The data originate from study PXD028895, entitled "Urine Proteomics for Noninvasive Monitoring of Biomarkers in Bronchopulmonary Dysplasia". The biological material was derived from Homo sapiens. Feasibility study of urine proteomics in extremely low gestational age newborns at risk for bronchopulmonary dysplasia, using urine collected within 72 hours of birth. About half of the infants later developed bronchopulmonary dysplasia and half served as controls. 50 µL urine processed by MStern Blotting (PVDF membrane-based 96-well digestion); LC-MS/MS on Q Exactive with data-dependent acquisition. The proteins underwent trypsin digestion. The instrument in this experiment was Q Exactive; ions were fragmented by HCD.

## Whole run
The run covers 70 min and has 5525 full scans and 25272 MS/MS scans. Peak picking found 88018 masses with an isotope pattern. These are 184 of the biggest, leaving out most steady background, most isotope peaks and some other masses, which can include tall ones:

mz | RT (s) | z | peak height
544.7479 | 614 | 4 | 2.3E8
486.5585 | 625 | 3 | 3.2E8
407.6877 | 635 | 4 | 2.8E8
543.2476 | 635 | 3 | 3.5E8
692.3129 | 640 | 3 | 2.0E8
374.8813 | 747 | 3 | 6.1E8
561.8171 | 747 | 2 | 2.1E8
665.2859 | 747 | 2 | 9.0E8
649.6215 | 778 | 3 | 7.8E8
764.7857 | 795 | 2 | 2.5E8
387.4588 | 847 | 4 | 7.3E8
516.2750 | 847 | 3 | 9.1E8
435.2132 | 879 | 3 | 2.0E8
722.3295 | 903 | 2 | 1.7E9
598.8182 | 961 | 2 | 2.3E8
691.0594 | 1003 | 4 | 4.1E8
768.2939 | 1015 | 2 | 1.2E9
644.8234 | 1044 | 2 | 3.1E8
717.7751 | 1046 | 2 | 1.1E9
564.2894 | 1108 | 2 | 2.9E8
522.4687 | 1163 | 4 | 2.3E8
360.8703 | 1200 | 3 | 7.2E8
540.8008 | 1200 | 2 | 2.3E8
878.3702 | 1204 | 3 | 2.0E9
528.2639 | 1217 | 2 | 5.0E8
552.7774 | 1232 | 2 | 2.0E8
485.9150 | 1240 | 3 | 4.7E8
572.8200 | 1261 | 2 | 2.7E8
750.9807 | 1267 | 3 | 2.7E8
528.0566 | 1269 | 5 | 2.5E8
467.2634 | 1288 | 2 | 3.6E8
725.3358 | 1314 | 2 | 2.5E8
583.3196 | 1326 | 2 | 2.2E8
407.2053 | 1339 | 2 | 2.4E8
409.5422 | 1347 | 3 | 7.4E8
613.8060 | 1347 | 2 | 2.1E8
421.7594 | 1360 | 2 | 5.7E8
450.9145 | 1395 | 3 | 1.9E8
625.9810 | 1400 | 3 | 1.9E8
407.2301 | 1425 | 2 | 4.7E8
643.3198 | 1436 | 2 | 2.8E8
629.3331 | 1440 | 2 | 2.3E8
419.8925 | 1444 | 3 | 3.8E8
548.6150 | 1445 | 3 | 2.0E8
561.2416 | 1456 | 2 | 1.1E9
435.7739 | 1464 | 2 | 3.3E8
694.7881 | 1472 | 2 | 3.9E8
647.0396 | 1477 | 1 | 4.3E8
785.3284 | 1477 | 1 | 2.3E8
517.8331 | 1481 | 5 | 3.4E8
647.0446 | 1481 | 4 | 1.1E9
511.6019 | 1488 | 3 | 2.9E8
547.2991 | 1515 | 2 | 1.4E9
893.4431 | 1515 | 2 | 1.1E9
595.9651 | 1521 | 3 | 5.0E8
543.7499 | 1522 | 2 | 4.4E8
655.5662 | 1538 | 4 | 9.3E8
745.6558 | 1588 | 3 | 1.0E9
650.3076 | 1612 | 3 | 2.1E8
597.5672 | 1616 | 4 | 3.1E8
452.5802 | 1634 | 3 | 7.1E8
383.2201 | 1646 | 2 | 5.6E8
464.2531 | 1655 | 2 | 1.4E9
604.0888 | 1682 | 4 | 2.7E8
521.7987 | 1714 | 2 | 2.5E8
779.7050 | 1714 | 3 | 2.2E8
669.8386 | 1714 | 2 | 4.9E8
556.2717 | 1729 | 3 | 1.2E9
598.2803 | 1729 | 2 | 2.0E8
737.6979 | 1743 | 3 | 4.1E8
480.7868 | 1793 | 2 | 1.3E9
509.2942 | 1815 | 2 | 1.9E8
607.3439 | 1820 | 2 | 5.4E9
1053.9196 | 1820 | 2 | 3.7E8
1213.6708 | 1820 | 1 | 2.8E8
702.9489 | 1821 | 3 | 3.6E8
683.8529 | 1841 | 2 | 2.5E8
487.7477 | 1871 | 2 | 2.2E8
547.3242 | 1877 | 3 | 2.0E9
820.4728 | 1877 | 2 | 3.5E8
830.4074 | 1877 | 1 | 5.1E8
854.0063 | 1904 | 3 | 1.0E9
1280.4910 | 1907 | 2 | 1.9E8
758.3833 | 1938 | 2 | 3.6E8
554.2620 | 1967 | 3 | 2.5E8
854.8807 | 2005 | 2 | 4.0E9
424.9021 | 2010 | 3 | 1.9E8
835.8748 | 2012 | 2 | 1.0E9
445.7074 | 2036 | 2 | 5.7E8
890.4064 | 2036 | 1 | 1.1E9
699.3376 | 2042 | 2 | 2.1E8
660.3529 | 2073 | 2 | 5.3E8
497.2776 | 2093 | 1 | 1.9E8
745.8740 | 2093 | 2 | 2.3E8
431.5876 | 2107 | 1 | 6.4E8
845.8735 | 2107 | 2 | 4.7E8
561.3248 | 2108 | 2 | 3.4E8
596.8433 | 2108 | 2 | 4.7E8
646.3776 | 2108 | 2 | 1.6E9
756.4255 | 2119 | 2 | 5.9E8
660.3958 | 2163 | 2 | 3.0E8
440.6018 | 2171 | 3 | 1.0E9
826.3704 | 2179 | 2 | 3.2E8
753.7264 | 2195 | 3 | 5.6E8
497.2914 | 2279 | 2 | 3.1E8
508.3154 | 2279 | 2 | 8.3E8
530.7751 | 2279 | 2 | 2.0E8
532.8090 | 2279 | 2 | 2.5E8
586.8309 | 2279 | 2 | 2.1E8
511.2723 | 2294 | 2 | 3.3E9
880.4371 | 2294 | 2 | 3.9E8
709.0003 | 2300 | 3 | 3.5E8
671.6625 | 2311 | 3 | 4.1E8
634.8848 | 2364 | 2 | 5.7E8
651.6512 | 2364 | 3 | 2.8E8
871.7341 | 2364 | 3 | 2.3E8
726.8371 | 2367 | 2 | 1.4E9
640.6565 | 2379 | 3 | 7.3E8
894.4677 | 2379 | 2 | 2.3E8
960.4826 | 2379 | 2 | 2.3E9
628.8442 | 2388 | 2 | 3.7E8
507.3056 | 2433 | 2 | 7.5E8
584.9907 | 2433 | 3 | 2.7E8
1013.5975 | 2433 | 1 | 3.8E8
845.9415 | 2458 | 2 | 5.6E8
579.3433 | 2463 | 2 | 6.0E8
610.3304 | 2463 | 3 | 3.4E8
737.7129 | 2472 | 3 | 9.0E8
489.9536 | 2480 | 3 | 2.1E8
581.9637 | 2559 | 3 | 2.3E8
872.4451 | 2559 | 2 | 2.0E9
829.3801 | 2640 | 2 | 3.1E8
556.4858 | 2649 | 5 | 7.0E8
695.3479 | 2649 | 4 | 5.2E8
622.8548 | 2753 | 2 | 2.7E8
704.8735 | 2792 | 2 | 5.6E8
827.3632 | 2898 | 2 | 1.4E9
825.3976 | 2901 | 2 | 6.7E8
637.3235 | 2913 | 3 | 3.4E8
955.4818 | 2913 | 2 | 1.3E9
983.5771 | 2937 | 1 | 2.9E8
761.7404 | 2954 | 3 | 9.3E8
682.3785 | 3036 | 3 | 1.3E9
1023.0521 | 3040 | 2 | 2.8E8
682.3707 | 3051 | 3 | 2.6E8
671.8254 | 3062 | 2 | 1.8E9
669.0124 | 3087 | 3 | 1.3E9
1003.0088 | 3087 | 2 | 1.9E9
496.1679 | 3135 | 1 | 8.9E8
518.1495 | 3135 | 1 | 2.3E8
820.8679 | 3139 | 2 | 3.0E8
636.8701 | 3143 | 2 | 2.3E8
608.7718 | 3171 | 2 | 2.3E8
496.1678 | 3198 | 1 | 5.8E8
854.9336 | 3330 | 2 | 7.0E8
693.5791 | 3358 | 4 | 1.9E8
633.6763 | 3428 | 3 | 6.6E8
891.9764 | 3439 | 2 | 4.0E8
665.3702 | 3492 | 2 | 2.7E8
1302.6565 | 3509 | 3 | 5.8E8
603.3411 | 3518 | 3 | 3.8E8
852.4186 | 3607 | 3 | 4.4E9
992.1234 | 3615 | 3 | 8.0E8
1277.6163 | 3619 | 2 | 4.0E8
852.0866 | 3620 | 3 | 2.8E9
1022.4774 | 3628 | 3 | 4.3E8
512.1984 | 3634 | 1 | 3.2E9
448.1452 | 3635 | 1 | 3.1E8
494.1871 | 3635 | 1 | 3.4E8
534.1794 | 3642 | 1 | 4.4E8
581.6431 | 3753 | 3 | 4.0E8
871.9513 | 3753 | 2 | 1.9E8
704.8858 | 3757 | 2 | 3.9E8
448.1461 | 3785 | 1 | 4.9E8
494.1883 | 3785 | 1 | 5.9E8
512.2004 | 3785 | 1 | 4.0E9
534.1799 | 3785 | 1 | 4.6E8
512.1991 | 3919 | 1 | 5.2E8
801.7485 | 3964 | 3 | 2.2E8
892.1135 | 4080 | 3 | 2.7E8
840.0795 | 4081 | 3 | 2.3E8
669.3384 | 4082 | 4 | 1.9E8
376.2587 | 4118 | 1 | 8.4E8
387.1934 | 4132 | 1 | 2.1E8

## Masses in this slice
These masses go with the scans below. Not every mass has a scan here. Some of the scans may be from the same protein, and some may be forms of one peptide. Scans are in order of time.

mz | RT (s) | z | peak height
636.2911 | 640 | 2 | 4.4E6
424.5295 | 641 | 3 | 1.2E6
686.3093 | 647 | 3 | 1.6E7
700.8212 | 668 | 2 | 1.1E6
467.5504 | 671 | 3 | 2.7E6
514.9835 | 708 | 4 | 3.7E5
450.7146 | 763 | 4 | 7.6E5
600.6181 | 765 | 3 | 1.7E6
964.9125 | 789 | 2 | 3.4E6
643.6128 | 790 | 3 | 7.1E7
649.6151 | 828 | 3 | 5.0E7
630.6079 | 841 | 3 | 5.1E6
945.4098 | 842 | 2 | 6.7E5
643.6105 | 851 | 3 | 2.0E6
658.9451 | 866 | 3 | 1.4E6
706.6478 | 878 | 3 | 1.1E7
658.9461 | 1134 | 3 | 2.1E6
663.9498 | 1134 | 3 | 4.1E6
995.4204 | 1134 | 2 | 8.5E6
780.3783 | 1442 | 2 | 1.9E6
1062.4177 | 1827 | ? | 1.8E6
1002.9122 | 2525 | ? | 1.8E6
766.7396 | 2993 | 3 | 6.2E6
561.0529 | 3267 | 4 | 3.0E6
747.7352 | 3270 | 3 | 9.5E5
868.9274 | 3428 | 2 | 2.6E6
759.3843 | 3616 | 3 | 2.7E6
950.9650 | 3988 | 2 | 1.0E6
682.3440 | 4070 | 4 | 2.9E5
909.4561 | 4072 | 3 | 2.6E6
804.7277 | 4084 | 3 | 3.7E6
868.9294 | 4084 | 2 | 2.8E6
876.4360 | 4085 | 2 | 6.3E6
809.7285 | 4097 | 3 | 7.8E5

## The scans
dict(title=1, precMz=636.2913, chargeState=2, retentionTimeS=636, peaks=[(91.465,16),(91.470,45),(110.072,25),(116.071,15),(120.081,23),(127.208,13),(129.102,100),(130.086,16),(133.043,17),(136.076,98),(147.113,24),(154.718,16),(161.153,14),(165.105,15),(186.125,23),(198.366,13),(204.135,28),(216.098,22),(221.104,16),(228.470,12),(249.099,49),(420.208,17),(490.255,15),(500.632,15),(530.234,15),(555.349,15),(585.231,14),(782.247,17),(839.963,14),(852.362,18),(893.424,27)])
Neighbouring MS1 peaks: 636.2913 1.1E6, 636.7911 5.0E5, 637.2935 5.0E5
Putative IDs:
- SGAYEKTDTDGK (high, 90%)
Peaks accounted for: y1 at 147.11 | y2 at 204.14 | y4 at 420.21 | y8 at 893.42 | b3 at 216.10 | y1-H2O at 129.10 | y1-NH3 at 130.09 | y2-H2O at 186.13 | Imm-Y at 136.08

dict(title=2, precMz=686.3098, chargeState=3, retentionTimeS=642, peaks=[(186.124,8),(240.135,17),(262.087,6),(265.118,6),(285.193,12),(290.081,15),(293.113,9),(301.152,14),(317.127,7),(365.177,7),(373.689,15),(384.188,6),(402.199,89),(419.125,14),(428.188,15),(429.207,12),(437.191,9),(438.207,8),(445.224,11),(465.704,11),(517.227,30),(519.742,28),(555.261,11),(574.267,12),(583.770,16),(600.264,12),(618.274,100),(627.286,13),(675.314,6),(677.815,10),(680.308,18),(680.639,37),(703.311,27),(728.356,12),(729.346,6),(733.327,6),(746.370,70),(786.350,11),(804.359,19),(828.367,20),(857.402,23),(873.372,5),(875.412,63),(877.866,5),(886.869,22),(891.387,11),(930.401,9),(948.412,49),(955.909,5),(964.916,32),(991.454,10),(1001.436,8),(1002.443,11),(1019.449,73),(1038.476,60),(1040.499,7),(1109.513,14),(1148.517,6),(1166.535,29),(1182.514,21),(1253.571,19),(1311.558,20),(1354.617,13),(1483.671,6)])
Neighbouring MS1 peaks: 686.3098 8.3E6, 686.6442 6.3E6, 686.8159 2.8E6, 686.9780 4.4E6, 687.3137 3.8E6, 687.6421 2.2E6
Putative IDs:
- KGVC[Carbamidomethyl]EETSGAYEKTDTD[Dehydrated]GK (moderate, 80%)
- KGVC[Carbamidomethyl]EETSGAYEKTDT[Dehydrated]DGK (very low, 10%)
Peaks accounted for (first sequence): y3 at 301.15 | y4 at 402.20 | y5 at 517.23 | y6 at 618.27 | y7 at 746.37 | y7²⁺ at 373.69 | y8 at 875.41 | y8²⁺ at 438.21 | y9 at 1038.48 | y9²⁺ at 519.74 | y10 at 1109.51 | y10²⁺ at 555.26 | y11 at 1166.54 | y11²⁺ at 583.77 | y12 at 1253.57 | y12²⁺ at 627.29 | y13 at 1354.62 | y13²⁺ at 677.82 | y14 at 1483.67 | y16²⁺ at 886.87 | y18²⁺ at 964.92 | b2 at 186.12 | b3 at 285.19 | b4 at 445.22 | b5 at 574.27 | b6 at 703.31 | b7 at 804.36 | b8 at 891.39 | b9 at 948.41 | b10 at 1019.45 | b11 at 1182.51 | b12 at 1311.56 | b15²⁺ at 828.37 | b18²⁺ at 955.91 | y4-H2O at 384.19 | y6-H2O at 600.26 | y7-H2O at 728.36 | y7-NH3 at 729.35 | y7-NH3²⁺ at 365.18 | y8-H2O at 857.40 | y8-H2O²⁺ at 429.21 | y11-H2O at 1148.52 | y14-H2O²⁺ at 733.33 | y16-H2O²⁺ at 877.87 | b7-H2O at 786.35 | b8-H2O at 873.37 | b8-H2O²⁺ at 437.19 | b9-H2O at 930.40 | b9-H2O²⁺ at 465.70 | b10-H2O at 1001.44 | a6 at 675.31 | a10 at 991.45 | precursor-H2O³⁺ at 680.31 | precursor-NH3³⁺ at 680.64 | internal C[Carbamidomethyl]E-CO at 262.09 | internal YE-CO at 265.12 | internal C[Carbamidomethyl]E at 290.08 | internal YE at 293.11 | internal GVC[Carbamidomethyl] at 317.13 | internal C[Carbamidomethyl]EE at 419.13

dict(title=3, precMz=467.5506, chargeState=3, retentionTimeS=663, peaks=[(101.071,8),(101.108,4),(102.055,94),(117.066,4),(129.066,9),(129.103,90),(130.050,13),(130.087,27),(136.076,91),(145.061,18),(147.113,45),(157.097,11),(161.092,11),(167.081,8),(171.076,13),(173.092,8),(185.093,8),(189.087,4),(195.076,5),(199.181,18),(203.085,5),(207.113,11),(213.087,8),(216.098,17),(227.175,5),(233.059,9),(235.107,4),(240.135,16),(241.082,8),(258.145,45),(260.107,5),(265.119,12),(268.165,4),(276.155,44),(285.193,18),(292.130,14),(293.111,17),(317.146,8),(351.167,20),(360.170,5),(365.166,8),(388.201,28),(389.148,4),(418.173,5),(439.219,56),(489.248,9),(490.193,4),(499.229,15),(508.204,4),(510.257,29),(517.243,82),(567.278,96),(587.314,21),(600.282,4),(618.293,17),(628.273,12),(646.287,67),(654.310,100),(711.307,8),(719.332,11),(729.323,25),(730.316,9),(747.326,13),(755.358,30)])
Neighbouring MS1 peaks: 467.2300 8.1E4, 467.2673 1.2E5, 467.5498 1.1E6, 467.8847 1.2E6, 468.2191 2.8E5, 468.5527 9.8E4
Putative IDs:
- KGVCEETSGAYEK (very high, 99%)
Peaks accounted for: y1 at 147.11 | y2 at 276.16 | y3 at 439.22 | y4 at 510.26 | y5 at 567.28 | y6 at 654.31 | y7 at 755.36 | b3 at 285.19 | b4 at 388.20 | b5 at 517.24 | b6 at 646.29 | y1-H2O at 129.10 | y1-NH3 at 130.09 | y2-H2O at 258.15 | b3-NH3 at 268.17 | b5-H2O at 499.23 | b6-H2O at 628.27 | b7-H2O at 729.32 | b7-H2O²⁺ at 365.17 | a1 at 101.11 | a5 at 489.25 | a6 at 618.29 | internal GA-CO at 101.07 | internal SG-CO at 117.07 | internal GA at 129.07 | internal SG at 145.06 | internal GV at 157.10 | internal TS-CO at 161.09 | internal TS-H2O at 171.08 | internal TS at 189.09 | internal VC at 203.09 | internal AY-CO at 207.11 | internal SGA at 216.10 | internal CE at 233.06 | internal AY at 235.11 | internal GVC at 260.11 | internal YE-CO at 265.12 | internal GAY at 292.13 | internal YE at 293.11 | internal TSGA at 317.15 | internal GVCE at 389.15 | Imm-E at 102.06 | Imm-Y at 136.08

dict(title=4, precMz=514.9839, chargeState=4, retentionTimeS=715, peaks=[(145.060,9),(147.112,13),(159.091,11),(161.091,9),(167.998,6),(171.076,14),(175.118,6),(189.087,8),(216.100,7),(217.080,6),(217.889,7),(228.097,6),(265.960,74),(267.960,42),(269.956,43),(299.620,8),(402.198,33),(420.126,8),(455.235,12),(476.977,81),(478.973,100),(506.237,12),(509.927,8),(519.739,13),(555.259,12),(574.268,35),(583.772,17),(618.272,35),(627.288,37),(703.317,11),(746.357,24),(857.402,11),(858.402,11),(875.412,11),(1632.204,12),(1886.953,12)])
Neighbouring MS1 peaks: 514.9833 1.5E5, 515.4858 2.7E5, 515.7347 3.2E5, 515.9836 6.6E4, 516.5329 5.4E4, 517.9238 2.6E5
Putative IDs:
- KGVC[Carbamidomethyl]EETSGAYEKTDTD[Dehydrated]GK (low, 60%)
- KGVC[Carbamidomethyl]EETSGAYEKTDT[Dehydrated]DGK (very low, 20%)
- KGVC[Carbamidomethyl]EETSGAYEKTD[Dehydrated]TDGK (very low, 5%)
Peaks accounted for (first sequence): y1 at 147.11 | y4 at 402.20 | y6 at 618.27 | y7 at 746.36 | y8 at 875.41 | y9²⁺ at 519.74 | y10²⁺ at 555.26 | y11²⁺ at 583.77 | y12²⁺ at 627.29 | b5 at 574.27 | b6 at 703.32 | y8-H2O at 857.40 | y8-H2O M+1 at 858.40

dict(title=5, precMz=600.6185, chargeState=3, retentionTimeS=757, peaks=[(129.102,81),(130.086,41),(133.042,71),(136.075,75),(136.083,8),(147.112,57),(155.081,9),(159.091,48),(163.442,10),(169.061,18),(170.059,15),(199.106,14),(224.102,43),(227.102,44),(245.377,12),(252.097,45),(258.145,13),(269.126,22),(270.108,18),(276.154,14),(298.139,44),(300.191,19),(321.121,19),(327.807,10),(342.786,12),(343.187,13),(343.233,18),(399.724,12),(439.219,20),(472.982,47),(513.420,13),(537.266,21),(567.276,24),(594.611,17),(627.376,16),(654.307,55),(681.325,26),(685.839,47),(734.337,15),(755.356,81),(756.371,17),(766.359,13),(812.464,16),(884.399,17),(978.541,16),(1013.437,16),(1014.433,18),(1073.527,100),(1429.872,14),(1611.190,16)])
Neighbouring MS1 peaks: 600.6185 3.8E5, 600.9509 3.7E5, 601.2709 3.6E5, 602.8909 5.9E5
Compared with scan 3, the neutral mass is about 399.20 Da heavier. Recurring here: scan 3's y1, y2, y3, y5, y6 and y7.
Putative IDs:
- WRKGVC[Carbamidomethyl]EETSGAYEK (very high, 99%)
Peaks accounted for: y1 at 147.11 | y2 at 276.15 | y3 at 439.22 | y5 at 567.28 | y6 at 654.31 | y7 at 755.36 | y8 at 884.40 | y9 at 1013.44 | b2 at 343.19 | b5 at 627.38 | b12²⁺ at 681.33 | y1-H2O at 129.10 | y1-NH3 at 130.09 | y2-H2O at 258.15 | precursor-H2O³⁺ at 594.61 | Imm-C(cam) at 133.04 | Imm-Y at 136.08 | Imm-W at 159.09 | y9 M+1 at 1014.43

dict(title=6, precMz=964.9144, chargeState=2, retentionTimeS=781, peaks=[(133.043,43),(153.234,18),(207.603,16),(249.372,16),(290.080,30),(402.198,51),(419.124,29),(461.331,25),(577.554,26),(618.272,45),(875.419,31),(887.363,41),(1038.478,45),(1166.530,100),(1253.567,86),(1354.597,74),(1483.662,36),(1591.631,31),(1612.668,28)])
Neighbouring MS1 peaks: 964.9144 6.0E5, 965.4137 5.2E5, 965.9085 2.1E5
Putative IDs:
- GVC[Carbamidomethyl]EETSGAYEKTDTD[Dehydrated]GK (moderate, 65%)
- GVC[Carbamidomethyl]EETSGAYEKTDT[Dehydrated]DGK (very low, 20%)
Peaks accounted for (first sequence): y4 at 402.20 | y6 at 618.27 | y8 at 875.42 | y9 at 1038.48 | y11 at 1166.53 | y12 at 1253.57 | y13 at 1354.60 | y14 at 1483.66 | y15 at 1612.67 | internal C[Carbamidomethyl]E at 290.08 | internal C[Carbamidomethyl]EE at 419.12 | Imm-C(cam) at 133.04

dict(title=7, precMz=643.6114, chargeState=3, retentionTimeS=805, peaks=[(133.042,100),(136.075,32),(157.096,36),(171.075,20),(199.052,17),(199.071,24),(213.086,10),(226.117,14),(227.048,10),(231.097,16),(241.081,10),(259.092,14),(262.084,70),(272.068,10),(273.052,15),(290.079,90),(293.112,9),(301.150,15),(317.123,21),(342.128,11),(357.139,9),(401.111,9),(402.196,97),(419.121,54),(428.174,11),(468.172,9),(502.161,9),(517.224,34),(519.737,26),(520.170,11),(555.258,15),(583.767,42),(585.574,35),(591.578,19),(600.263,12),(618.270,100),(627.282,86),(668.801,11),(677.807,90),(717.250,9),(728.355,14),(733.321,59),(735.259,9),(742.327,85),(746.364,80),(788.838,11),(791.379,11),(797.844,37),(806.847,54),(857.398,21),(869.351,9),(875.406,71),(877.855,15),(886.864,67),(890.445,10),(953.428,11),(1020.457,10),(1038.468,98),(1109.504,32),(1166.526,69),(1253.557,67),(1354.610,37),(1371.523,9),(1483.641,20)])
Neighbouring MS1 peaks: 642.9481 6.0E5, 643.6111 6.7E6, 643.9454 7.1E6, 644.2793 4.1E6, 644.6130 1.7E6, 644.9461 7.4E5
Putative IDs:
- GVC[Carbamidomethyl]EETSGAYEKTDTD[Dehydrated]GK (moderate, 80%)
- GVC[Carbamidomethyl]EETSGAYEKTDT[Dehydrated]DGK (very low, 5%)
Peaks accounted for (first sequence): y3 at 301.15 | y4 at 402.20 | y5 at 517.22 | y6 at 618.27 | y7 at 746.36 | y8 at 875.41 | y9 at 1038.47 | y9²⁺ at 519.74 | y10 at 1109.50 | y10²⁺ at 555.26 | y11 at 1166.53 | y11²⁺ at 583.77 | y12 at 1253.56 | y12²⁺ at 627.28 | y13 at 1354.61 | y13²⁺ at 677.81 | y14 at 1483.64 | y14²⁺ at 742.33 | y15²⁺ at 806.85 | y16²⁺ at 886.86 | y16³⁺ at 591.58 | b2 at 157.10 | b3 at 317.12 | y6-H2O at 600.26 | y7-H2O at 728.36 | y8-H2O at 857.40 | y9-H2O at 1020.46 | y13-H2O²⁺ at 668.80 | y14-H2O²⁺ at 733.32 | y15-H2O²⁺ at 797.84 | y16-H2O²⁺ at 877.86 | internal TD[Dehydrated]-CO at 171.08 | internal TD[Dehydrated] at 199.07 | internal ET-H2O at 213.09 | internal ET at 231.10 | internal EE-H2O at 241.08 | internal EE at 259.09 | internal C[Carbamidomethyl]E-CO at 262.08 | internal C[Carbamidomethyl]E-H2O at 272.07 | internal C[Carbamidomethyl]E at 290.08 | internal YE at 293.11 | internal C[Carbamidomethyl]EE-H2O at 401.11 | internal C[Carbamidomethyl]EE at 419.12 | internal C[Carbamidomethyl]EET at 520.17 | Imm-C(cam) at 133.04 | Imm-Y at 136.08

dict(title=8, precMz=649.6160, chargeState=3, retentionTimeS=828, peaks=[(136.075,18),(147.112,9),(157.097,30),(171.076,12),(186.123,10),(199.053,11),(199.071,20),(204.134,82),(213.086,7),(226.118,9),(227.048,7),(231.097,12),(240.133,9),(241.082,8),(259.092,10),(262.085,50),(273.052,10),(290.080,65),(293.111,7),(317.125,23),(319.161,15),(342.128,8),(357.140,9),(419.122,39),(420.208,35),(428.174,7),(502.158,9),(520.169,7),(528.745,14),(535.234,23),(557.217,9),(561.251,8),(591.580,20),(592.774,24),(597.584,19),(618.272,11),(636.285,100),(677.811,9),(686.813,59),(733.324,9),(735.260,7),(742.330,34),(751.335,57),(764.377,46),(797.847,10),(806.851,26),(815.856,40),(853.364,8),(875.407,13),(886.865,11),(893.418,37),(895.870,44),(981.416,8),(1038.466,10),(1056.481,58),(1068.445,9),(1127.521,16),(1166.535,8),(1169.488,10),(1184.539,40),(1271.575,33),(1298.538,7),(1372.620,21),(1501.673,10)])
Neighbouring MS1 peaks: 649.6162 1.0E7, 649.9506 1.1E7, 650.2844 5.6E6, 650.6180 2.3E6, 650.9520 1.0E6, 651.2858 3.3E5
Compared with scan 1, the neutral mass is about 675.26 Da heavier. Recurring here: that scan's y1, y2, y4 and y8.
Putative IDs:
- GVC[Carbamidomethyl]EETSGAYEKTDTDGK (very high, 99%)
Peaks accounted for: y1 at 147.11 | y2 at 204.13 | y3 at 319.16 | y4 at 420.21 | y5 at 535.23 | y6 at 636.29 | y7 at 764.38 | y8 at 893.42 | y9 at 1056.48 | y9²⁺ at 528.75 | y10 at 1127.52 | y11 at 1184.54 | y11²⁺ at 592.77 | y12 at 1271.58 | y13 at 1372.62 | y13²⁺ at 686.81 | y14 at 1501.67 | y14²⁺ at 751.34 | y15²⁺ at 815.86 | y16²⁺ at 895.87 | y16³⁺ at 597.58 | b2 at 157.10 | b3 at 317.13 | y2-H2O at 186.12 | y6-H2O at 618.27 | y8-H2O at 875.41 | y9-H2O at 1038.47 | y11-H2O at 1166.54 | y13-H2O²⁺ at 677.81 | y14-H2O²⁺ at 742.33 | y15-H2O²⁺ at 806.85 | y16-H2O²⁺ at 886.87 | internal ET-H2O at 213.09 | internal ET at 231.10 | internal EE-H2O at 241.08 | internal EE at 259.09 | internal C[Carbamidomethyl]E-CO at 262.09 | internal C[Carbamidomethyl]E at 290.08 | internal YE at 293.11 | internal C[Carbamidomethyl]EE at 419.12 | internal C[Carbamidomethyl]EET at 520.17 | Imm-Y at 136.08

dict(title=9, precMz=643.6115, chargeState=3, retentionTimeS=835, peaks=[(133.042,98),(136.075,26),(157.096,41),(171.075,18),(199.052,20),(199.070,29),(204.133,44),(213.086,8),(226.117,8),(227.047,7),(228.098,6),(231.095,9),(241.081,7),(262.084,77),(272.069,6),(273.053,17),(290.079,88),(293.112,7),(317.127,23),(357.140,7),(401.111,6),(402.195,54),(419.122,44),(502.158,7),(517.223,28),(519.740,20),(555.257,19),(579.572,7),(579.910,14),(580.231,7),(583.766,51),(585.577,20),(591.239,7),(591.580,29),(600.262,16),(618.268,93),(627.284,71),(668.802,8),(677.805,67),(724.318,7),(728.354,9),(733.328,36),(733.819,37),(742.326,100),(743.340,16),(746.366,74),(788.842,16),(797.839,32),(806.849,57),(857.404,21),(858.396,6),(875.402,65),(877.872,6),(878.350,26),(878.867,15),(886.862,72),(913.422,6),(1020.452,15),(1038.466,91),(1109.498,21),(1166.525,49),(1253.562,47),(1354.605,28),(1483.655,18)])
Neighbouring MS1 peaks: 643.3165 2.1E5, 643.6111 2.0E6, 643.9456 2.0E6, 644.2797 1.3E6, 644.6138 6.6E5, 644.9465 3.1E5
Compared with scan 8, this peptide measures about 18.01 Da lighter. Recurring here: that scan's b2, b3 and y2. Moved by the same mass: that scan's y4 to 402.20, y5 to 517.22, y6 to 618.27, y7 to 746.37, y8 to 875.40.
Putative IDs:
- GVC[Carbamidomethyl]EETSGAYEKTDTD[Dehydrated]GK (moderate, 65%)
- GVC[Carbamidomethyl]EETSGAYEKTDT[Dehydrated]DGK (very low, 20%)
Peaks accounted for (first sequence): y2 at 204.13 | y4 at 402.20 | y5 at 517.22 | y6 at 618.27 | y7 at 746.37 | y8 at 875.40 | y9 at 1038.47 | y9²⁺ at 519.74 | y10 at 1109.50 | y10²⁺ at 555.26 | y11 at 1166.53 | y11²⁺ at 583.77 | y12 at 1253.56 | y12²⁺ at 627.28 | y13 at 1354.61 | y13²⁺ at 677.81 | y14 at 1483.66 | y14²⁺ at 742.33 | y15²⁺ at 806.85 | y16²⁺ at 886.86 | y16³⁺ at 591.58 | b2 at 157.10 | b3 at 317.13 | y6-H2O at 600.26 | y7-H2O at 728.35 | y8-H2O at 857.40 | y9-H2O at 1020.45 | y13-H2O²⁺ at 668.80 | y14-H2O²⁺ at 733.33 | y14-NH3²⁺ at 733.82 | y15-H2O²⁺ at 797.84 | y16-NH3²⁺ at 878.35 | internal TD[Dehydrated]-CO at 171.08 | internal TD[Dehydrated] at 199.07 | internal ET-H2O at 213.09 | internal ET at 231.10 | internal C[Carbamidomethyl]E-CO at 262.08 | internal C[Carbamidomethyl]E-H2O at 272.07 | internal C[Carbamidomethyl]E at 290.08 | internal YE at 293.11 | internal C[Carbamidomethyl]EE-H2O at 401.11 | internal C[Carbamidomethyl]EE at 419.12 | Imm-C(cam) at 133.04 | Imm-Y at 136.08

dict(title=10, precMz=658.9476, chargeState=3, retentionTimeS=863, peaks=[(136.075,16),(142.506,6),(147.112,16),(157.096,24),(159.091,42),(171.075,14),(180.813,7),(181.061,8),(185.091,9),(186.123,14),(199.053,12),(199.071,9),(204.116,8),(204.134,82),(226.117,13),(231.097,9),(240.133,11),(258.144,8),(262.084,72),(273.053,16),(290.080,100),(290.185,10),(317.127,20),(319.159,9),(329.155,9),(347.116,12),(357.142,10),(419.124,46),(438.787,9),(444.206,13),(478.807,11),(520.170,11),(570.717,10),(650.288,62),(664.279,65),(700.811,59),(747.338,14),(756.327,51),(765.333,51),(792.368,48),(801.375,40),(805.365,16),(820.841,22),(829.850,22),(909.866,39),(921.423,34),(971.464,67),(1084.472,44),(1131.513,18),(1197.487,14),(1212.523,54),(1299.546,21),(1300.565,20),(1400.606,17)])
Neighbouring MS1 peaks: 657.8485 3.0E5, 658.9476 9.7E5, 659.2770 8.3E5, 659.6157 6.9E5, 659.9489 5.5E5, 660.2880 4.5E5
Putative IDs:
- GVC[Carbamidomethyl]EETSGAYEKT[Formyl]DTDGK (low, 45%)
- GVC[Carbamidomethyl]EETSGAYEKTDT[Formyl]DGK (low, 45%)
Peaks accounted for (first sequence): y1 at 147.11 | y2 at 204.13 | y3 at 319.16 | y6 at 664.28 | y7 at 792.37 | y8 at 921.42 | y9 at 1084.47 | y11 at 1212.52 | y12 at 1299.55 | y12²⁺ at 650.29 | y13 at 1400.61 | y13²⁺ at 700.81 | y14²⁺ at 765.33 | y15²⁺ at 829.85 | y16²⁺ at 909.87 | b2 at 157.10 | b3 at 317.13 | y2-H2O at 186.12 | y14-H2O²⁺ at 756.33 | y15-H2O²⁺ at 820.84 | internal ET at 231.10 | internal EK-H2O at 240.13 | internal EK at 258.14 | internal C[Carbamidomethyl]E-CO at 262.08 | internal C[Carbamidomethyl]E at 290.08 | internal C[Carbamidomethyl]EE at 419.12 | internal C[Carbamidomethyl]EET at 520.17 | Imm-Y at 136.08

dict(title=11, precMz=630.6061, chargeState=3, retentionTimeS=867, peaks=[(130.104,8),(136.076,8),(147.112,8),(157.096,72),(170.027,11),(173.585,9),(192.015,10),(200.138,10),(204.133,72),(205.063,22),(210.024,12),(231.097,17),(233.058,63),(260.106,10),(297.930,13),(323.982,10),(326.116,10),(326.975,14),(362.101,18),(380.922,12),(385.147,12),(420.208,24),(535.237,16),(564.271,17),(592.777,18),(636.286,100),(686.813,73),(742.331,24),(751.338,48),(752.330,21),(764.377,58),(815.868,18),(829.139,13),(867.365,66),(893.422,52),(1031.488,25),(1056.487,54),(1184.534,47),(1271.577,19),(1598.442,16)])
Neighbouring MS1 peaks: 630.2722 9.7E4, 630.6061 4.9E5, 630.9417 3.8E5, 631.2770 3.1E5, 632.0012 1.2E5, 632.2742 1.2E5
Compared with scan 8, the neutral mass is about 57.03 Da lighter. The peaks in common include that scan's y8, y9, y11, y11²⁺, y12, y13²⁺, y14²⁺ and y15²⁺.
Putative IDs:
- VC[Carbamidomethyl]EETSGAYEKTDTDGK (very high, 99%)
Peaks accounted for: y1 at 147.11 | y2 at 204.13 | y4 at 420.21 | y5 at 535.24 | y6 at 636.29 | y7 at 764.38 | y8 at 893.42 | y9 at 1056.49 | y10²⁺ at 564.27 | y11 at 1184.53 | y11²⁺ at 592.78 | y12 at 1271.58 | y13²⁺ at 686.81 | y14²⁺ at 751.34 | y15²⁺ at 815.87 | b2 at 260.11 | y14-H2O²⁺ at 742.33 | internal ET at 231.10 | Imm-Y at 136.08

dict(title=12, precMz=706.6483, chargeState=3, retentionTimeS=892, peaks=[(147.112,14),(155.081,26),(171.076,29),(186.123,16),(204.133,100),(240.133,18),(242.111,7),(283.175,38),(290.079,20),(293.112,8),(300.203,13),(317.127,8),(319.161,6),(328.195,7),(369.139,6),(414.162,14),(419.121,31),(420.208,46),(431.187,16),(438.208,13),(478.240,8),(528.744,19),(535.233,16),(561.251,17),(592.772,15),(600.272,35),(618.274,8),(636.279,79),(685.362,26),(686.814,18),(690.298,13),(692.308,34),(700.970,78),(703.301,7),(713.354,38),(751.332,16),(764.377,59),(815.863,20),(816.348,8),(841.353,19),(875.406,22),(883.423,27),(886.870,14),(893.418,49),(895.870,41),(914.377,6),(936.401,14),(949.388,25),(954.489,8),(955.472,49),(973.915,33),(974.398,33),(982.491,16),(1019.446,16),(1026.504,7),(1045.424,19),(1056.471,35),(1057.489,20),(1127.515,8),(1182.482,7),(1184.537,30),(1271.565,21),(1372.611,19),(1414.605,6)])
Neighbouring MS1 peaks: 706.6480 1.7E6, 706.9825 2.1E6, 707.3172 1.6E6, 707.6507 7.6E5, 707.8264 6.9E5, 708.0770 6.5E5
Against scan 8, the neutral mass is about 171.10 Da heavier. Shared peaks include scan 8's y11, y11²⁺, y12, y13, y13²⁺, y14²⁺, y15²⁺ and y16²⁺. Shifted by that mass: that scan's b2 to 328.20 (b3 here).
Putative IDs:
- [Carbamyl]-KGVC[Carbamidomethyl]EETSGAYEKTDTDGK (high, 90%)
Peaks accounted for: y1 at 147.11 | y2 at 204.13 | y3 at 319.16 | y4 at 420.21 | y5 at 535.23 | y6 at 636.28 | y7 at 764.38 | y8 at 893.42 | y9 at 1056.47 | y9²⁺ at 528.74 | y10 at 1127.52 | y11 at 1184.54 | y11²⁺ at 592.77 | y12 at 1271.57 | y13 at 1372.61 | y13²⁺ at 686.81 | y14²⁺ at 751.33 | y15²⁺ at 815.86 | y16²⁺ at 895.87 | y18²⁺ at 973.92 | b3 at 328.20 | y2-H2O at 186.12 | y6-H2O at 618.27 | y8-H2O at 875.41 | y8-H2O²⁺ at 438.21 | y16-H2O²⁺ at 886.87 | y17-H2O²⁺ at 936.40 | b10-NH3 at 1045.42 | b15-NH3²⁺ at 841.35 | b17-NH3²⁺ at 949.39 | a3 at 300.20 | precursor-NH3³⁺ at 700.97 | internal C[Carbamidomethyl]E at 290.08 | internal YE at 293.11 | internal GVC[Carbamidomethyl] at 317.13 | internal C[Carbamidomethyl]EE at 419.12

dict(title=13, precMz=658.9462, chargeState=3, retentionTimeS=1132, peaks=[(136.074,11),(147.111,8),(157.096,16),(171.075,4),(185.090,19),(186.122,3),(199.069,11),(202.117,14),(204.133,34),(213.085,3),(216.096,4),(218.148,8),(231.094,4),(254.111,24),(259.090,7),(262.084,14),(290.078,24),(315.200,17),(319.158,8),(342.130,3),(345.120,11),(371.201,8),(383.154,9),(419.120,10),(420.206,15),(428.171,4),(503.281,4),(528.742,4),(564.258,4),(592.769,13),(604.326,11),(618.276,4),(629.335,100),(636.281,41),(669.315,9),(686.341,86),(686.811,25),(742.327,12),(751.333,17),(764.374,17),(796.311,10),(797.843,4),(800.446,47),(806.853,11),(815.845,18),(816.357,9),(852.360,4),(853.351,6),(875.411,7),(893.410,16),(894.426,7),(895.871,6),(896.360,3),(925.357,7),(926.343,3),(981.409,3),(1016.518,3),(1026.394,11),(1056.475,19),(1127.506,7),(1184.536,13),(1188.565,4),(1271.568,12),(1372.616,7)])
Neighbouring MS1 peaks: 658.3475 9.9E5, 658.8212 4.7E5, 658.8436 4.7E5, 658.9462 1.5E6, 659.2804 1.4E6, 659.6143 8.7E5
Against scan 8, the neutral mass is about 27.99 Da heavier. The peaks in common include that scan's y11, y11²⁺, y12, y13, y13²⁺, y14²⁺, y15²⁺ and y16²⁺. Shifted by that mass: scan 8's b2 to 185.09, b3 to 345.12.
Putative IDs:
- [Formyl]-GVC[Carbamidomethyl]EETSGAYEKTDTDGK (moderate, 80%)
Peaks accounted for: y1 at 147.11 | y2 at 204.13 | y3 at 319.16 | y4 at 420.21 | y6 at 636.28 | y7 at 764.37 | y8 at 893.41 | y9 at 1056.48 | y9²⁺ at 528.74 | y10 at 1127.51 | y10²⁺ at 564.26 | y11 at 1184.54 | y11²⁺ at 592.77 | y12 at 1271.57 | y13 at 1372.62 | y13²⁺ at 686.81 | y14²⁺ at 751.33 | y15²⁺ at 815.85 | y16²⁺ at 895.87 | b2 at 185.09 | b3 at 345.12 | y2-H2O at 186.12 | y6-H2O at 618.28 | y8-H2O at 875.41 | y14-H2O²⁺ at 742.33 | y15-H2O²⁺ at 806.85 | a2 at 157.10 | internal ET-H2O at 213.09 | internal SGA at 216.10 | internal ET at 231.09 | internal EE at 259.09 | internal C[Carbamidomethyl]E-CO at 262.08 | internal C[Carbamidomethyl]E at 290.08 | internal C[Carbamidomethyl]EE at 419.12 | Imm-Y at 136.07

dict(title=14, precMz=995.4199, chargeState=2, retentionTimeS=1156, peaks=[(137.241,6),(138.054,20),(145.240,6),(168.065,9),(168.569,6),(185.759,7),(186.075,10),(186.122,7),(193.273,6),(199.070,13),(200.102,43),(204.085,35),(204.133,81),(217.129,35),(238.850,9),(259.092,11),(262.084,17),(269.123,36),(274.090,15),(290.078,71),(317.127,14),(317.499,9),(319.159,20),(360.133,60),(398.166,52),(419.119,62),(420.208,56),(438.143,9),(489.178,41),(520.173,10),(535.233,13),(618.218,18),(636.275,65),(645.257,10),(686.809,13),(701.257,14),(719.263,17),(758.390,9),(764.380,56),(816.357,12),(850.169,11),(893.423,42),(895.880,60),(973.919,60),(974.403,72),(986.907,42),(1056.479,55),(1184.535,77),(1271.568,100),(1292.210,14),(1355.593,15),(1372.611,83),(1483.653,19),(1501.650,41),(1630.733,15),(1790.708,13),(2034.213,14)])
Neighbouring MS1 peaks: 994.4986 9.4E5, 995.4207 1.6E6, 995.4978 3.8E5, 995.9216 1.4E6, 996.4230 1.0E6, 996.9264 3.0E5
Against scan 8, this peptide measures about 43.00 Da heavier. The peaks in common include scan 8's y8, y9, y11, y12, y13, y13²⁺, y14 and y16²⁺. Moved by the same mass: that scan's b2 to 200.10, b3 to 360.13.
Putative IDs:
- [Carbamyl]-GVC[Carbamidomethyl]EETSGAYEKTDTDGK (high, 90%)
Peaks accounted for: y2 at 204.13 | y3 at 319.16 | y4 at 420.21 | y5 at 535.23 | y6 at 636.28 | y7 at 764.38 | y8 at 893.42 | y9 at 1056.48 | y11 at 1184.54 | y12 at 1271.57 | y13 at 1372.61 | y13²⁺ at 686.81 | y14 at 1501.65 | y16 at 1790.71 | y16²⁺ at 895.88 | b2 at 200.10 | b3 at 360.13 | b4 at 489.18 | b5 at 618.22 | b6 at 719.26 | y2-H2O at 186.12 | y13-NH3 at 1355.59 | y14-H2O at 1483.65 | b6-H2O at 701.26 | precursor-NH3²⁺ at 986.91 | internal EE at 259.09 | internal C[Carbamidomethyl]E-CO at 262.08 | internal C[Carbamidomethyl]E at 290.08 | internal C[Carbamidomethyl]EE at 419.12

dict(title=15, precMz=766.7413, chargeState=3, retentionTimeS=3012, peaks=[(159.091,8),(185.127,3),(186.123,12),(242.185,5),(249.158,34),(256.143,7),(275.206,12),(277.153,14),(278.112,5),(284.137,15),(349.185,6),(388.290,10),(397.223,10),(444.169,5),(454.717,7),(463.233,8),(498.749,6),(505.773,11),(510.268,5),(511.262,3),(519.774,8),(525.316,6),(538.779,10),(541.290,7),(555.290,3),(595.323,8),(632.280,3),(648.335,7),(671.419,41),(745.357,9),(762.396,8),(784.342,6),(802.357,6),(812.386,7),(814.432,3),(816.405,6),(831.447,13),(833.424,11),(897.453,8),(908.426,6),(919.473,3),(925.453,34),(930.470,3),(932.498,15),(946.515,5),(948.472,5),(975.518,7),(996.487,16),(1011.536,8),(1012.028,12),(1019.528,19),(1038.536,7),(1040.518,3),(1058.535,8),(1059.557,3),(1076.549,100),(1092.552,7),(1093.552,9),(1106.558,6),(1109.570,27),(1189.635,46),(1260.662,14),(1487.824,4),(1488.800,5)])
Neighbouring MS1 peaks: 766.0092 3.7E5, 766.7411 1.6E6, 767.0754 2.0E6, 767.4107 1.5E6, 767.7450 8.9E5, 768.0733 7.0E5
Putative IDs:
- IYGKWYNLAIGSTC[Carbamidomethyl]PWLKK (very high, 98%)
Peaks accounted for: y2 at 275.21 | y3 at 388.29 | y5 at 671.42 | y6 at 831.45 | y7 at 932.50 | y8 at 1019.53 | y8²⁺ at 510.27 | y9 at 1076.55 | y9²⁺ at 538.78 | y10 at 1189.64 | y10²⁺ at 595.32 | y11 at 1260.66 | y17²⁺ at 1011.54 | b2 at 277.15 | b7 at 925.45 | b7²⁺ at 463.23 | b8 at 1038.54 | b8²⁺ at 519.77 | b9 at 1109.57 | b9²⁺ at 555.29 | y6-NH3 at 814.43 | y9-H2O at 1058.54 | b7-NH3 at 908.43 | b7-NH3²⁺ at 454.72 | b8-NH3²⁺ at 511.26 | b9-NH3 at 1092.55 | a2 at 249.16 | a7 at 897.45 | internal LA at 185.13 | internal GK at 186.12 | internal LK at 242.19 | internal PW-CO at 256.14 | internal YN at 278.11 | internal PW at 284.14 | internal YGK at 349.19 | internal PWL at 397.22 | internal C[Carbamidomethyl]PW at 444.17 | internal PWLK at 525.32 | Imm-W at 159.09 | b9-NH3 M+1 at 1093.55

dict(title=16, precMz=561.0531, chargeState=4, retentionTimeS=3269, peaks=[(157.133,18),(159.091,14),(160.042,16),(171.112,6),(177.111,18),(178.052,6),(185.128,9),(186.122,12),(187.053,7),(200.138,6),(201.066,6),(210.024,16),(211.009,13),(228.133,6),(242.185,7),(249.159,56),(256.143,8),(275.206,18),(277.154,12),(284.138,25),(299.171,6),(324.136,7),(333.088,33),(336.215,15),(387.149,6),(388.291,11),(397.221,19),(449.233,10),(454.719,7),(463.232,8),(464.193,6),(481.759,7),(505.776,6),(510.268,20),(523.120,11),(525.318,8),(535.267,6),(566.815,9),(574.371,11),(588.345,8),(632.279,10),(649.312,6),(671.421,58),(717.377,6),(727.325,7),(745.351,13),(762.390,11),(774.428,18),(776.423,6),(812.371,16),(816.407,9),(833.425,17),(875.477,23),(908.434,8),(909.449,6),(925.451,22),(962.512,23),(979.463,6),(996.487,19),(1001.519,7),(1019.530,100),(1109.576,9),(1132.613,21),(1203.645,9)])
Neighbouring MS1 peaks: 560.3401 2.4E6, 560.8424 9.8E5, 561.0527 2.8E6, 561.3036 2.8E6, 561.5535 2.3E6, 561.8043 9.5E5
Compared with scan 15, the neutral mass is about 57.02 Da lighter. The peaks in common include that scan's b2, b7, b7²⁺, b9, y2, y3 and y5. Shifted by that mass, divided by the ion's charge: scan 15's y6 to 774.43, y7 to 875.48, y8 to 962.51, y8²⁺ to 481.76, y9 to 1019.53.
Putative IDs:
- IYGKWYNLAIGSTCPWLKK (very high, 98%)
Peaks accounted for: y2 at 275.21 | y3 at 388.29 | y4 at 574.37 | y5 at 671.42 | y5²⁺ at 336.22 | y6 at 774.43 | y7 at 875.48 | y8 at 962.51 | y8²⁺ at 481.76 | y9 at 1019.53 | y9²⁺ at 510.27 | y10 at 1132.61 | y10²⁺ at 566.82 | y11 at 1203.65 | b2 at 277.15 | b7 at 925.45 | b7²⁺ at 463.23 | b9 at 1109.58 | y9-H2O at 1001.52 | b7-NH3 at 908.43 | b7-NH3²⁺ at 454.72 | a2 at 249.16 | internal LA-CO at 157.13 | internal IG at 171.11 | internal LA at 185.13 | internal GK at 186.12 | internal NL-CO at 200.14 | internal NL at 228.13 | internal LK at 242.19 | internal PW-CO at 256.14 | internal PW at 284.14 | internal NLA at 299.17 | internal CPW at 387.15 | internal PWL at 397.22 | internal WYN at 464.19 | internal PWLK at 525.32 | internal YGKW at 535.27 | Imm-W at 159.09

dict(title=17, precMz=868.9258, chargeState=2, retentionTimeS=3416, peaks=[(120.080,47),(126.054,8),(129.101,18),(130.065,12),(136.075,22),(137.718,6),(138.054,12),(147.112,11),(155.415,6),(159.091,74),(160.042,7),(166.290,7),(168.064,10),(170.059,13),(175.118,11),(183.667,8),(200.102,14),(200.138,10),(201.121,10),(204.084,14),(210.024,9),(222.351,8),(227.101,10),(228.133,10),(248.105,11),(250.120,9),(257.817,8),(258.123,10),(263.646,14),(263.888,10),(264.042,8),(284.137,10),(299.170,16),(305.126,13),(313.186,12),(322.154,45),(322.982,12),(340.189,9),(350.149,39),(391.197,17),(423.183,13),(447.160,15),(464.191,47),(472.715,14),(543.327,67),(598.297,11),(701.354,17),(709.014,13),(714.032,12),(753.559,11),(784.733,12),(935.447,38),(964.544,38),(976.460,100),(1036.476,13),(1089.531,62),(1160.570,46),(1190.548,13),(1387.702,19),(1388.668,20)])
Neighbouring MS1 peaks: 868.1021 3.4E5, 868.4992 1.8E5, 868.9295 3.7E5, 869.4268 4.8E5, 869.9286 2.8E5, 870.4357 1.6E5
Putative IDs:
- WYNLAIGS[Formyl]TC[Carbamidomethyl]PWLK (low, 45%)
- WYNLAIGST[Formyl]C[Carbamidomethyl]PWLK (low, 40%)
Peaks accounted for (first sequence): y1 at 147.11 | y4 at 543.33 | y8 at 976.46 | y9 at 1089.53 | y10 at 1160.57 | y12 at 1387.70 | b2 at 350.15 | b3 at 464.19 | y1-H2O at 129.10 | b3-NH3 at 447.16 | a2 at 322.15 | internal NL-CO at 200.14 | internal NL at 228.13 | internal PW at 284.14 | internal NLA at 299.17 | internal YNL at 391.20 | Imm-Y at 136.08 | Imm-W at 159.09

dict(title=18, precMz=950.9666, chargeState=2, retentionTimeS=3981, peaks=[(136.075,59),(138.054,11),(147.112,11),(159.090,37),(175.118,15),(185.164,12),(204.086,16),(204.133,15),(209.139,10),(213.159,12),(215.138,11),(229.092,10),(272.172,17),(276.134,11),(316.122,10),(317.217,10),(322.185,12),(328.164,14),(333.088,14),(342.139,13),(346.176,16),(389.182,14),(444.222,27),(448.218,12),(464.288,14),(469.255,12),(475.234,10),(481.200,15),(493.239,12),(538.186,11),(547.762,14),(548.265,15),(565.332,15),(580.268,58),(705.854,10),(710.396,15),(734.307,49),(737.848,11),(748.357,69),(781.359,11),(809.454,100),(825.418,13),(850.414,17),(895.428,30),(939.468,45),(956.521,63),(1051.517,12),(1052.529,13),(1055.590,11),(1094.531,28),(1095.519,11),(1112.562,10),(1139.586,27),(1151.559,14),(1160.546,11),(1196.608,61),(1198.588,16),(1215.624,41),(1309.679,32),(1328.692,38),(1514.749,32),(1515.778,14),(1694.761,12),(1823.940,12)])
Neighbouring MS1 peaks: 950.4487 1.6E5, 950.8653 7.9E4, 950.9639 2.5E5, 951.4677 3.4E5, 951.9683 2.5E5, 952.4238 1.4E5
Putative IDs:
- GGNSAGELC[Carbamidomethyl]VFPFTFLGK (very high, 99%)
Peaks accounted for: y1 at 147.11 | y2 at 204.13 | y3 at 317.22 | y4 at 464.29 | y5 at 565.33 | y7 at 809.45 | y8 at 956.52 | y9 at 1055.59 | y10 at 1215.62 | y11 at 1328.69 | y13 at 1514.75 | b3 at 229.09 | b4 at 316.12 | y10-NH3 at 1198.59 | internal PFT-H2O at 328.16 | internal PFT at 346.18 | internal FPFT at 493.24

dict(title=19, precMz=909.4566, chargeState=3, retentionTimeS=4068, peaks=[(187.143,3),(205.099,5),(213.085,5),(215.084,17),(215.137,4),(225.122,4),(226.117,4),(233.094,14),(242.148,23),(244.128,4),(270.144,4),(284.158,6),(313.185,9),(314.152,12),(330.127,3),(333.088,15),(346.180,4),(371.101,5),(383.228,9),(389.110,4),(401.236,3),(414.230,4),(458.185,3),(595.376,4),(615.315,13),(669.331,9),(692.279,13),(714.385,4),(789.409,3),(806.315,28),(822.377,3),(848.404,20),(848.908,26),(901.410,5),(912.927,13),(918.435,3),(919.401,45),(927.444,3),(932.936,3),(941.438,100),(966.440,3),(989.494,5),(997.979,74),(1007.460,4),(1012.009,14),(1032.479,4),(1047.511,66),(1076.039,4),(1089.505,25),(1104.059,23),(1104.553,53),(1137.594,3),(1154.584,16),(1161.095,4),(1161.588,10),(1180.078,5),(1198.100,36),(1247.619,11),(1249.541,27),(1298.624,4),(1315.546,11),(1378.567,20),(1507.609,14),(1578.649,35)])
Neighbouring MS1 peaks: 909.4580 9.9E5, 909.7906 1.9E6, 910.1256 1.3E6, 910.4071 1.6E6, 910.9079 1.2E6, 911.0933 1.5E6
Putative IDs:
- MTVSTLVLGEGATEAEISMTSTRWR (high, 90%)
Peaks accounted for: y9 at 1137.59 | y11²⁺ at 669.33 | y15²⁺ at 848.40 | y16²⁺ at 912.93 | y17²⁺ at 941.44 | y18²⁺ at 997.98 | y19²⁺ at 1047.51 | y20²⁺ at 1104.06 | y21²⁺ at 1154.58 | y22²⁺ at 1198.10 | y23²⁺ at 1247.62 | b2 at 233.09 | y8-NH3 at 1007.46 | y17-NH3²⁺ at 932.94 | b2-H2O at 215.08 | b3-H2O at 314.15 | b6-H2O at 615.32 | b7-H2O at 714.39 | a2 at 205.10 | internal TL-CO at 187.14 | internal TL at 215.14 | internal EAE at 330.13 | internal VSTL at 401.24 | y15²⁺ M+1 at 848.91 | y20²⁺ M+1 at 1104.55

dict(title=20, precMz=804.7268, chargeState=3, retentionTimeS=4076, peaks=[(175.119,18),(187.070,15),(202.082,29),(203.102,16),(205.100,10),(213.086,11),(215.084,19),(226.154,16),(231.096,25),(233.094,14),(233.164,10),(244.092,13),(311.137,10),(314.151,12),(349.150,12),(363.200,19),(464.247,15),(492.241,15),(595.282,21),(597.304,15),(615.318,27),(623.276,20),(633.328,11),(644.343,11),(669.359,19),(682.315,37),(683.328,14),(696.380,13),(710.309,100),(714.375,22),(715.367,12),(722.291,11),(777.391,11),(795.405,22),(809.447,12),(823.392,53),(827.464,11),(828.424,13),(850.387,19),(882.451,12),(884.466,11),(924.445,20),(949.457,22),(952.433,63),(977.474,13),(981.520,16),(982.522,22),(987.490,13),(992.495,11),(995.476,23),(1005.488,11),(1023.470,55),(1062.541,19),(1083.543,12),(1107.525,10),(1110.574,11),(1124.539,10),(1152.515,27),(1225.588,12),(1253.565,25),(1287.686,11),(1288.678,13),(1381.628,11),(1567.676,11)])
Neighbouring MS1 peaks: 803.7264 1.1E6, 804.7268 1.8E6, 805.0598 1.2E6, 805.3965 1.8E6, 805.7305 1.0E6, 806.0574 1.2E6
Putative IDs:
- MTVSTLVLGEGATEAEIS[Formyl]MTSTR (low, 40%)
- MTVSTLVLGEGATEAEISMT[Formyl]STR (low, 40%)
Peaks accounted for (first sequence): y1 at 175.12 | y3 at 363.20 | y4 at 464.25 | y5 at 595.28 | y6 at 710.31 | y7 at 823.39 | y8 at 952.43 | y9 at 1023.47 | y10 at 1152.52 | y11 at 1253.57 | y13 at 1381.63 | y15 at 1567.68 | b2 at 233.09 | b6 at 633.33 | y13-H2O²⁺ at 682.32 | b2-H2O at 215.08 | b3-H2O at 314.15 | b6-H2O at 615.32 | b7-H2O at 714.38 | b8-H2O at 827.46 | a2 at 205.10 | internal GE at 187.07 | internal TE-CO at 203.10 | internal TE-H2O at 213.09 | internal TE at 231.10 | internal GEG at 244.09

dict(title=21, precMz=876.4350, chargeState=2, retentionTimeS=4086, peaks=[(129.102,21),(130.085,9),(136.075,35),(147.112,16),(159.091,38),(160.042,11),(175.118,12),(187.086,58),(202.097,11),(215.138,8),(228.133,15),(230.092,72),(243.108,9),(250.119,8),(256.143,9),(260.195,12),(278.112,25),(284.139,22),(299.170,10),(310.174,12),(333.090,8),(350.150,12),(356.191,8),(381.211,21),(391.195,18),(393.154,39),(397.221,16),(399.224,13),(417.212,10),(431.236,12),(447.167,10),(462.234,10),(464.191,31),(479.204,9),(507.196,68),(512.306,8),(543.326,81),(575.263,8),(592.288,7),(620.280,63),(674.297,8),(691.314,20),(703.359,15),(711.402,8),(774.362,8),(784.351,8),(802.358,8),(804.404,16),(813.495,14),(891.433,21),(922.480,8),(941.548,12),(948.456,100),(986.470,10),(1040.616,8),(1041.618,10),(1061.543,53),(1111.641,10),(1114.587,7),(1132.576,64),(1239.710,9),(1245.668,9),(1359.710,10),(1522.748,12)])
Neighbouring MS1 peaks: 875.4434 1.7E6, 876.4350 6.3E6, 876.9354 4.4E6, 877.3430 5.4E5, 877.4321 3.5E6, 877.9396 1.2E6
Putative IDs:
- [Carbamyl]-WYNLAIGSTC[Carbamidomethyl]PWLK (high, 90%)
Peaks accounted for: y1 at 147.11 | y2 at 260.20 | y4 at 543.33 | y5 at 703.36 | y7 at 891.43 | y9 at 1061.54 | y10 at 1132.58 | y11 at 1245.67 | y12 at 1359.71 | y13 at 1522.75 | b1 at 230.09 | b2 at 393.15 | b3 at 507.20 | b4 at 620.28 | b5 at 691.31 | b6 at 804.40 | b8 at 948.46 | y1-H2O at 129.10 | y1-NH3 at 130.09 | b5-NH3 at 674.30 | a1 at 202.10 | a3 at 479.20 | a4 at 592.29 | internal NL at 228.13 | internal YN-CO at 250.12 | internal PW-CO at 256.14 | internal YN at 278.11 | internal PW at 284.14 | internal NLA at 299.17 | internal YNL at 391.20 | internal PWL at 397.22 | internal YNLA at 462.23 | Imm-Y at 136.08 | Imm-W at 159.09

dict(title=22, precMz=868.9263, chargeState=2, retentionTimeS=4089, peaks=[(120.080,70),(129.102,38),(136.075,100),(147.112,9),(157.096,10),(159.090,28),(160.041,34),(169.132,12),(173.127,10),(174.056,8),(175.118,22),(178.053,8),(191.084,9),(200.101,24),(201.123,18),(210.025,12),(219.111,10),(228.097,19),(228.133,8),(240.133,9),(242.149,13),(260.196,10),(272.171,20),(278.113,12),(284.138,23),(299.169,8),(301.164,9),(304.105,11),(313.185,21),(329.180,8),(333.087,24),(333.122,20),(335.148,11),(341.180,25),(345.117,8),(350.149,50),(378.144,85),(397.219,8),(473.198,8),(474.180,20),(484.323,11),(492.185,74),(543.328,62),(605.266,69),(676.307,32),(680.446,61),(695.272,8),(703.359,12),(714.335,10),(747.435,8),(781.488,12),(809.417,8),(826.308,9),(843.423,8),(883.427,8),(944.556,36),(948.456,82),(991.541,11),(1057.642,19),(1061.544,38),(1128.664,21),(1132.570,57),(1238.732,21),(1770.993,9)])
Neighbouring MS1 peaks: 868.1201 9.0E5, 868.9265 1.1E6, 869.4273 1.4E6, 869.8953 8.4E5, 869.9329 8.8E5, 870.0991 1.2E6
Against scan 21, this peptide measures about 15.02 Da lighter. Shared peaks include scan 21's y1, y2, y4, y5, y9 and y10. Moved by the same mass: that scan's b2 to 378.14, b3 to 492.19, b4 to 605.27, b5 to 676.31.
Putative IDs:
- [Formyl]-WYNLAIGSTC[Carbamidomethyl]PWLK (high, 85%)
Peaks accounted for: y1 at 147.11 | y2 at 260.20 | y4 at 543.33 | y5 at 703.36 | y8 at 948.46 | y9 at 1061.54 | y10 at 1132.57 | b2 at 378.14 | b3 at 492.19 | b4 at 605.27 | b5 at 676.31 | y1-H2O at 129.10 | b3-H2O at 474.18 | a2 at 350.15 | internal NL at 228.13 | internal AIG at 242.15 | internal YN at 278.11 | internal PW at 284.14 | internal NLA at 299.17 | internal AIGS at 329.18 | internal PWL at 397.22 | Imm-Y at 136.08 | Imm-W at 159.09

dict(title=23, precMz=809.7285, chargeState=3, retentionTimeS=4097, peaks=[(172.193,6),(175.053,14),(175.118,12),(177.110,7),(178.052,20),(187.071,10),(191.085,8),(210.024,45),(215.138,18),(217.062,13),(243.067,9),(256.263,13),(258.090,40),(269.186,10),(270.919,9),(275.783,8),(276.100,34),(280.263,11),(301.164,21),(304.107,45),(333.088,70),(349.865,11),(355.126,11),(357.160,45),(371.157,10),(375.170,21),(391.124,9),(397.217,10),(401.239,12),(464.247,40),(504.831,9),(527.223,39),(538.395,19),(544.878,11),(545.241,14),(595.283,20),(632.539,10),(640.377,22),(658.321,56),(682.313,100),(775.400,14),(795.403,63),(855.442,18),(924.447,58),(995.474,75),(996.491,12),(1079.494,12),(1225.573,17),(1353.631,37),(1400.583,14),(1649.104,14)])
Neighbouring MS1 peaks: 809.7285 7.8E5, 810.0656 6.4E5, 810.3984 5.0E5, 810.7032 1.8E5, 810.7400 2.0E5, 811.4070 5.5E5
Putative IDs:
- [Carbamyl]-MTVSTLVLGEGATEAEISMTSTR (high, 90%)
Peaks accounted for: y1 at 175.12 | y4 at 464.25 | y5 at 595.28 | y6 at 682.31 | y7 at 795.40 | y8 at 924.45 | y9 at 995.47 | y11 at 1225.57 | y13 at 1353.63 | b1 at 175.05 | b2 at 276.10 | b3 at 375.17 | b7 at 775.40 | b2-H2O at 258.09 | b3-H2O at 357.16 | b5-H2O at 545.24 | b6-H2O at 658.32 | internal GE at 187.07 | internal TL at 215.14 | internal VSTL at 401.24

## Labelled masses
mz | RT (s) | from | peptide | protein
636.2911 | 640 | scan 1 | SGAYEKTDTDGK | AMBP
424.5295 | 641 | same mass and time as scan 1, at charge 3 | SGAYEKTDTDGK | AMBP
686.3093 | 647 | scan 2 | KGVC[Carbamidomethyl]EETSGAYEKTDTD[Dehydrated]GK (site uncertain) | AMBP
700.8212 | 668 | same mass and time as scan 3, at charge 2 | KGVCEETSGAYEK | AMBP
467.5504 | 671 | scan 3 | KGVCEETSGAYEK | AMBP
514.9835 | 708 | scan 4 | KGVC[Carbamidomethyl]EETSGAYEKTDTD[Dehydrated]GK (site uncertain) | AMBP
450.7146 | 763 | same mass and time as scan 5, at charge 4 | WRKGVC[Carbamidomethyl]EETSGAYEK | AMBP
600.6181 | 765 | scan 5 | WRKGVC[Carbamidomethyl]EETSGAYEK | AMBP
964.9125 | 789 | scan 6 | GVC[Carbamidomethyl]EETSGAYEKTDTD[Dehydrated]GK (site uncertain) | AMBP
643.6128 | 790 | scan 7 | GVC[Carbamidomethyl]EETSGAYEKTDTD[Dehydrated]GK (site uncertain) | AMBP
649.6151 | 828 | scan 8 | GVC[Carbamidomethyl]EETSGAYEKTDTDGK | AMBP
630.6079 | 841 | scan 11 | VC[Carbamidomethyl]EETSGAYEKTDTDGK | AMBP
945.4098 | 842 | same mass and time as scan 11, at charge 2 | VC[Carbamidomethyl]EETSGAYEKTDTDGK | AMBP
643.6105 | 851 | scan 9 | GVC[Carbamidomethyl]EETSGAYEKTDTD[Dehydrated]GK (site uncertain) | AMBP
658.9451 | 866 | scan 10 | GVC[Carbamidomethyl]EETSGAYEKT[Formyl]DTDGK (site uncertain) | AMBP
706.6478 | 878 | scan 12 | [Carbamyl]-KGVC[Carbamidomethyl]EETSGAYEKTDTDGK | AMBP
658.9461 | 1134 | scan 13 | [Formyl]-GVC[Carbamidomethyl]EETSGAYEKTDTDGK (uncertain) | AMBP, if the peptide is right
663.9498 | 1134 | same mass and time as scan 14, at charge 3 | [Carbamyl]-GVC[Carbamidomethyl]EETSGAYEKTDTDGK | AMBP
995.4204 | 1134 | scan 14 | [Carbamyl]-GVC[Carbamidomethyl]EETSGAYEKTDTDGK | AMBP
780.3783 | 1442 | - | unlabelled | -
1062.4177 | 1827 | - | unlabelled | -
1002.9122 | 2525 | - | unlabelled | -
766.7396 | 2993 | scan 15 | IYGKWYNLAIGSTC[Carbamidomethyl]PWLKK | AMBP
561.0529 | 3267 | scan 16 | IYGKWYNLAIGSTCPWLKK | AMBP
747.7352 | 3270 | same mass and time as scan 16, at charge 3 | IYGKWYNLAIGSTCPWLKK | AMBP
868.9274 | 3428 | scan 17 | WYNLAIGS[Formyl]TC[Carbamidomethyl]PWLK (site uncertain) | AMBP
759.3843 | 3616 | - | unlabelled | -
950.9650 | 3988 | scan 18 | GGNSAGELC[Carbamidomethyl]VFPFTFLGK | MMP9
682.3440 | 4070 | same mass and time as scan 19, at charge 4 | MTVSTLVLGEGATEAEISMTSTRWR | AMBP
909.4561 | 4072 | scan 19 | MTVSTLVLGEGATEAEISMTSTRWR | AMBP
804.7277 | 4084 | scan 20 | MTVSTLVLGEGATEAEIS[Formyl]MTSTR (only a guess) | AMBP, if the peptide is right
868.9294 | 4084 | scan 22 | [Formyl]-WYNLAIGSTC[Carbamidomethyl]PWLK | AMBP
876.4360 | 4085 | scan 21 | [Carbamyl]-WYNLAIGSTC[Carbamidomethyl]PWLK | AMBP
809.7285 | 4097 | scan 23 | [Carbamyl]-MTVSTLVLGEGATEAEISMTSTR | AMBP

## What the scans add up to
- Scans 1, 2, 3, 4, 5, 6, 7, 8, 9, 10, 11, 12, 14, 15, 16, 17, 19, 21, 22 and 23: 10 peptides of Protein AMBP (AMBP, P02760). These scans cover residues 40-58 and 63-106 of its 352 residues. Scans 13 and 20 may belong here too.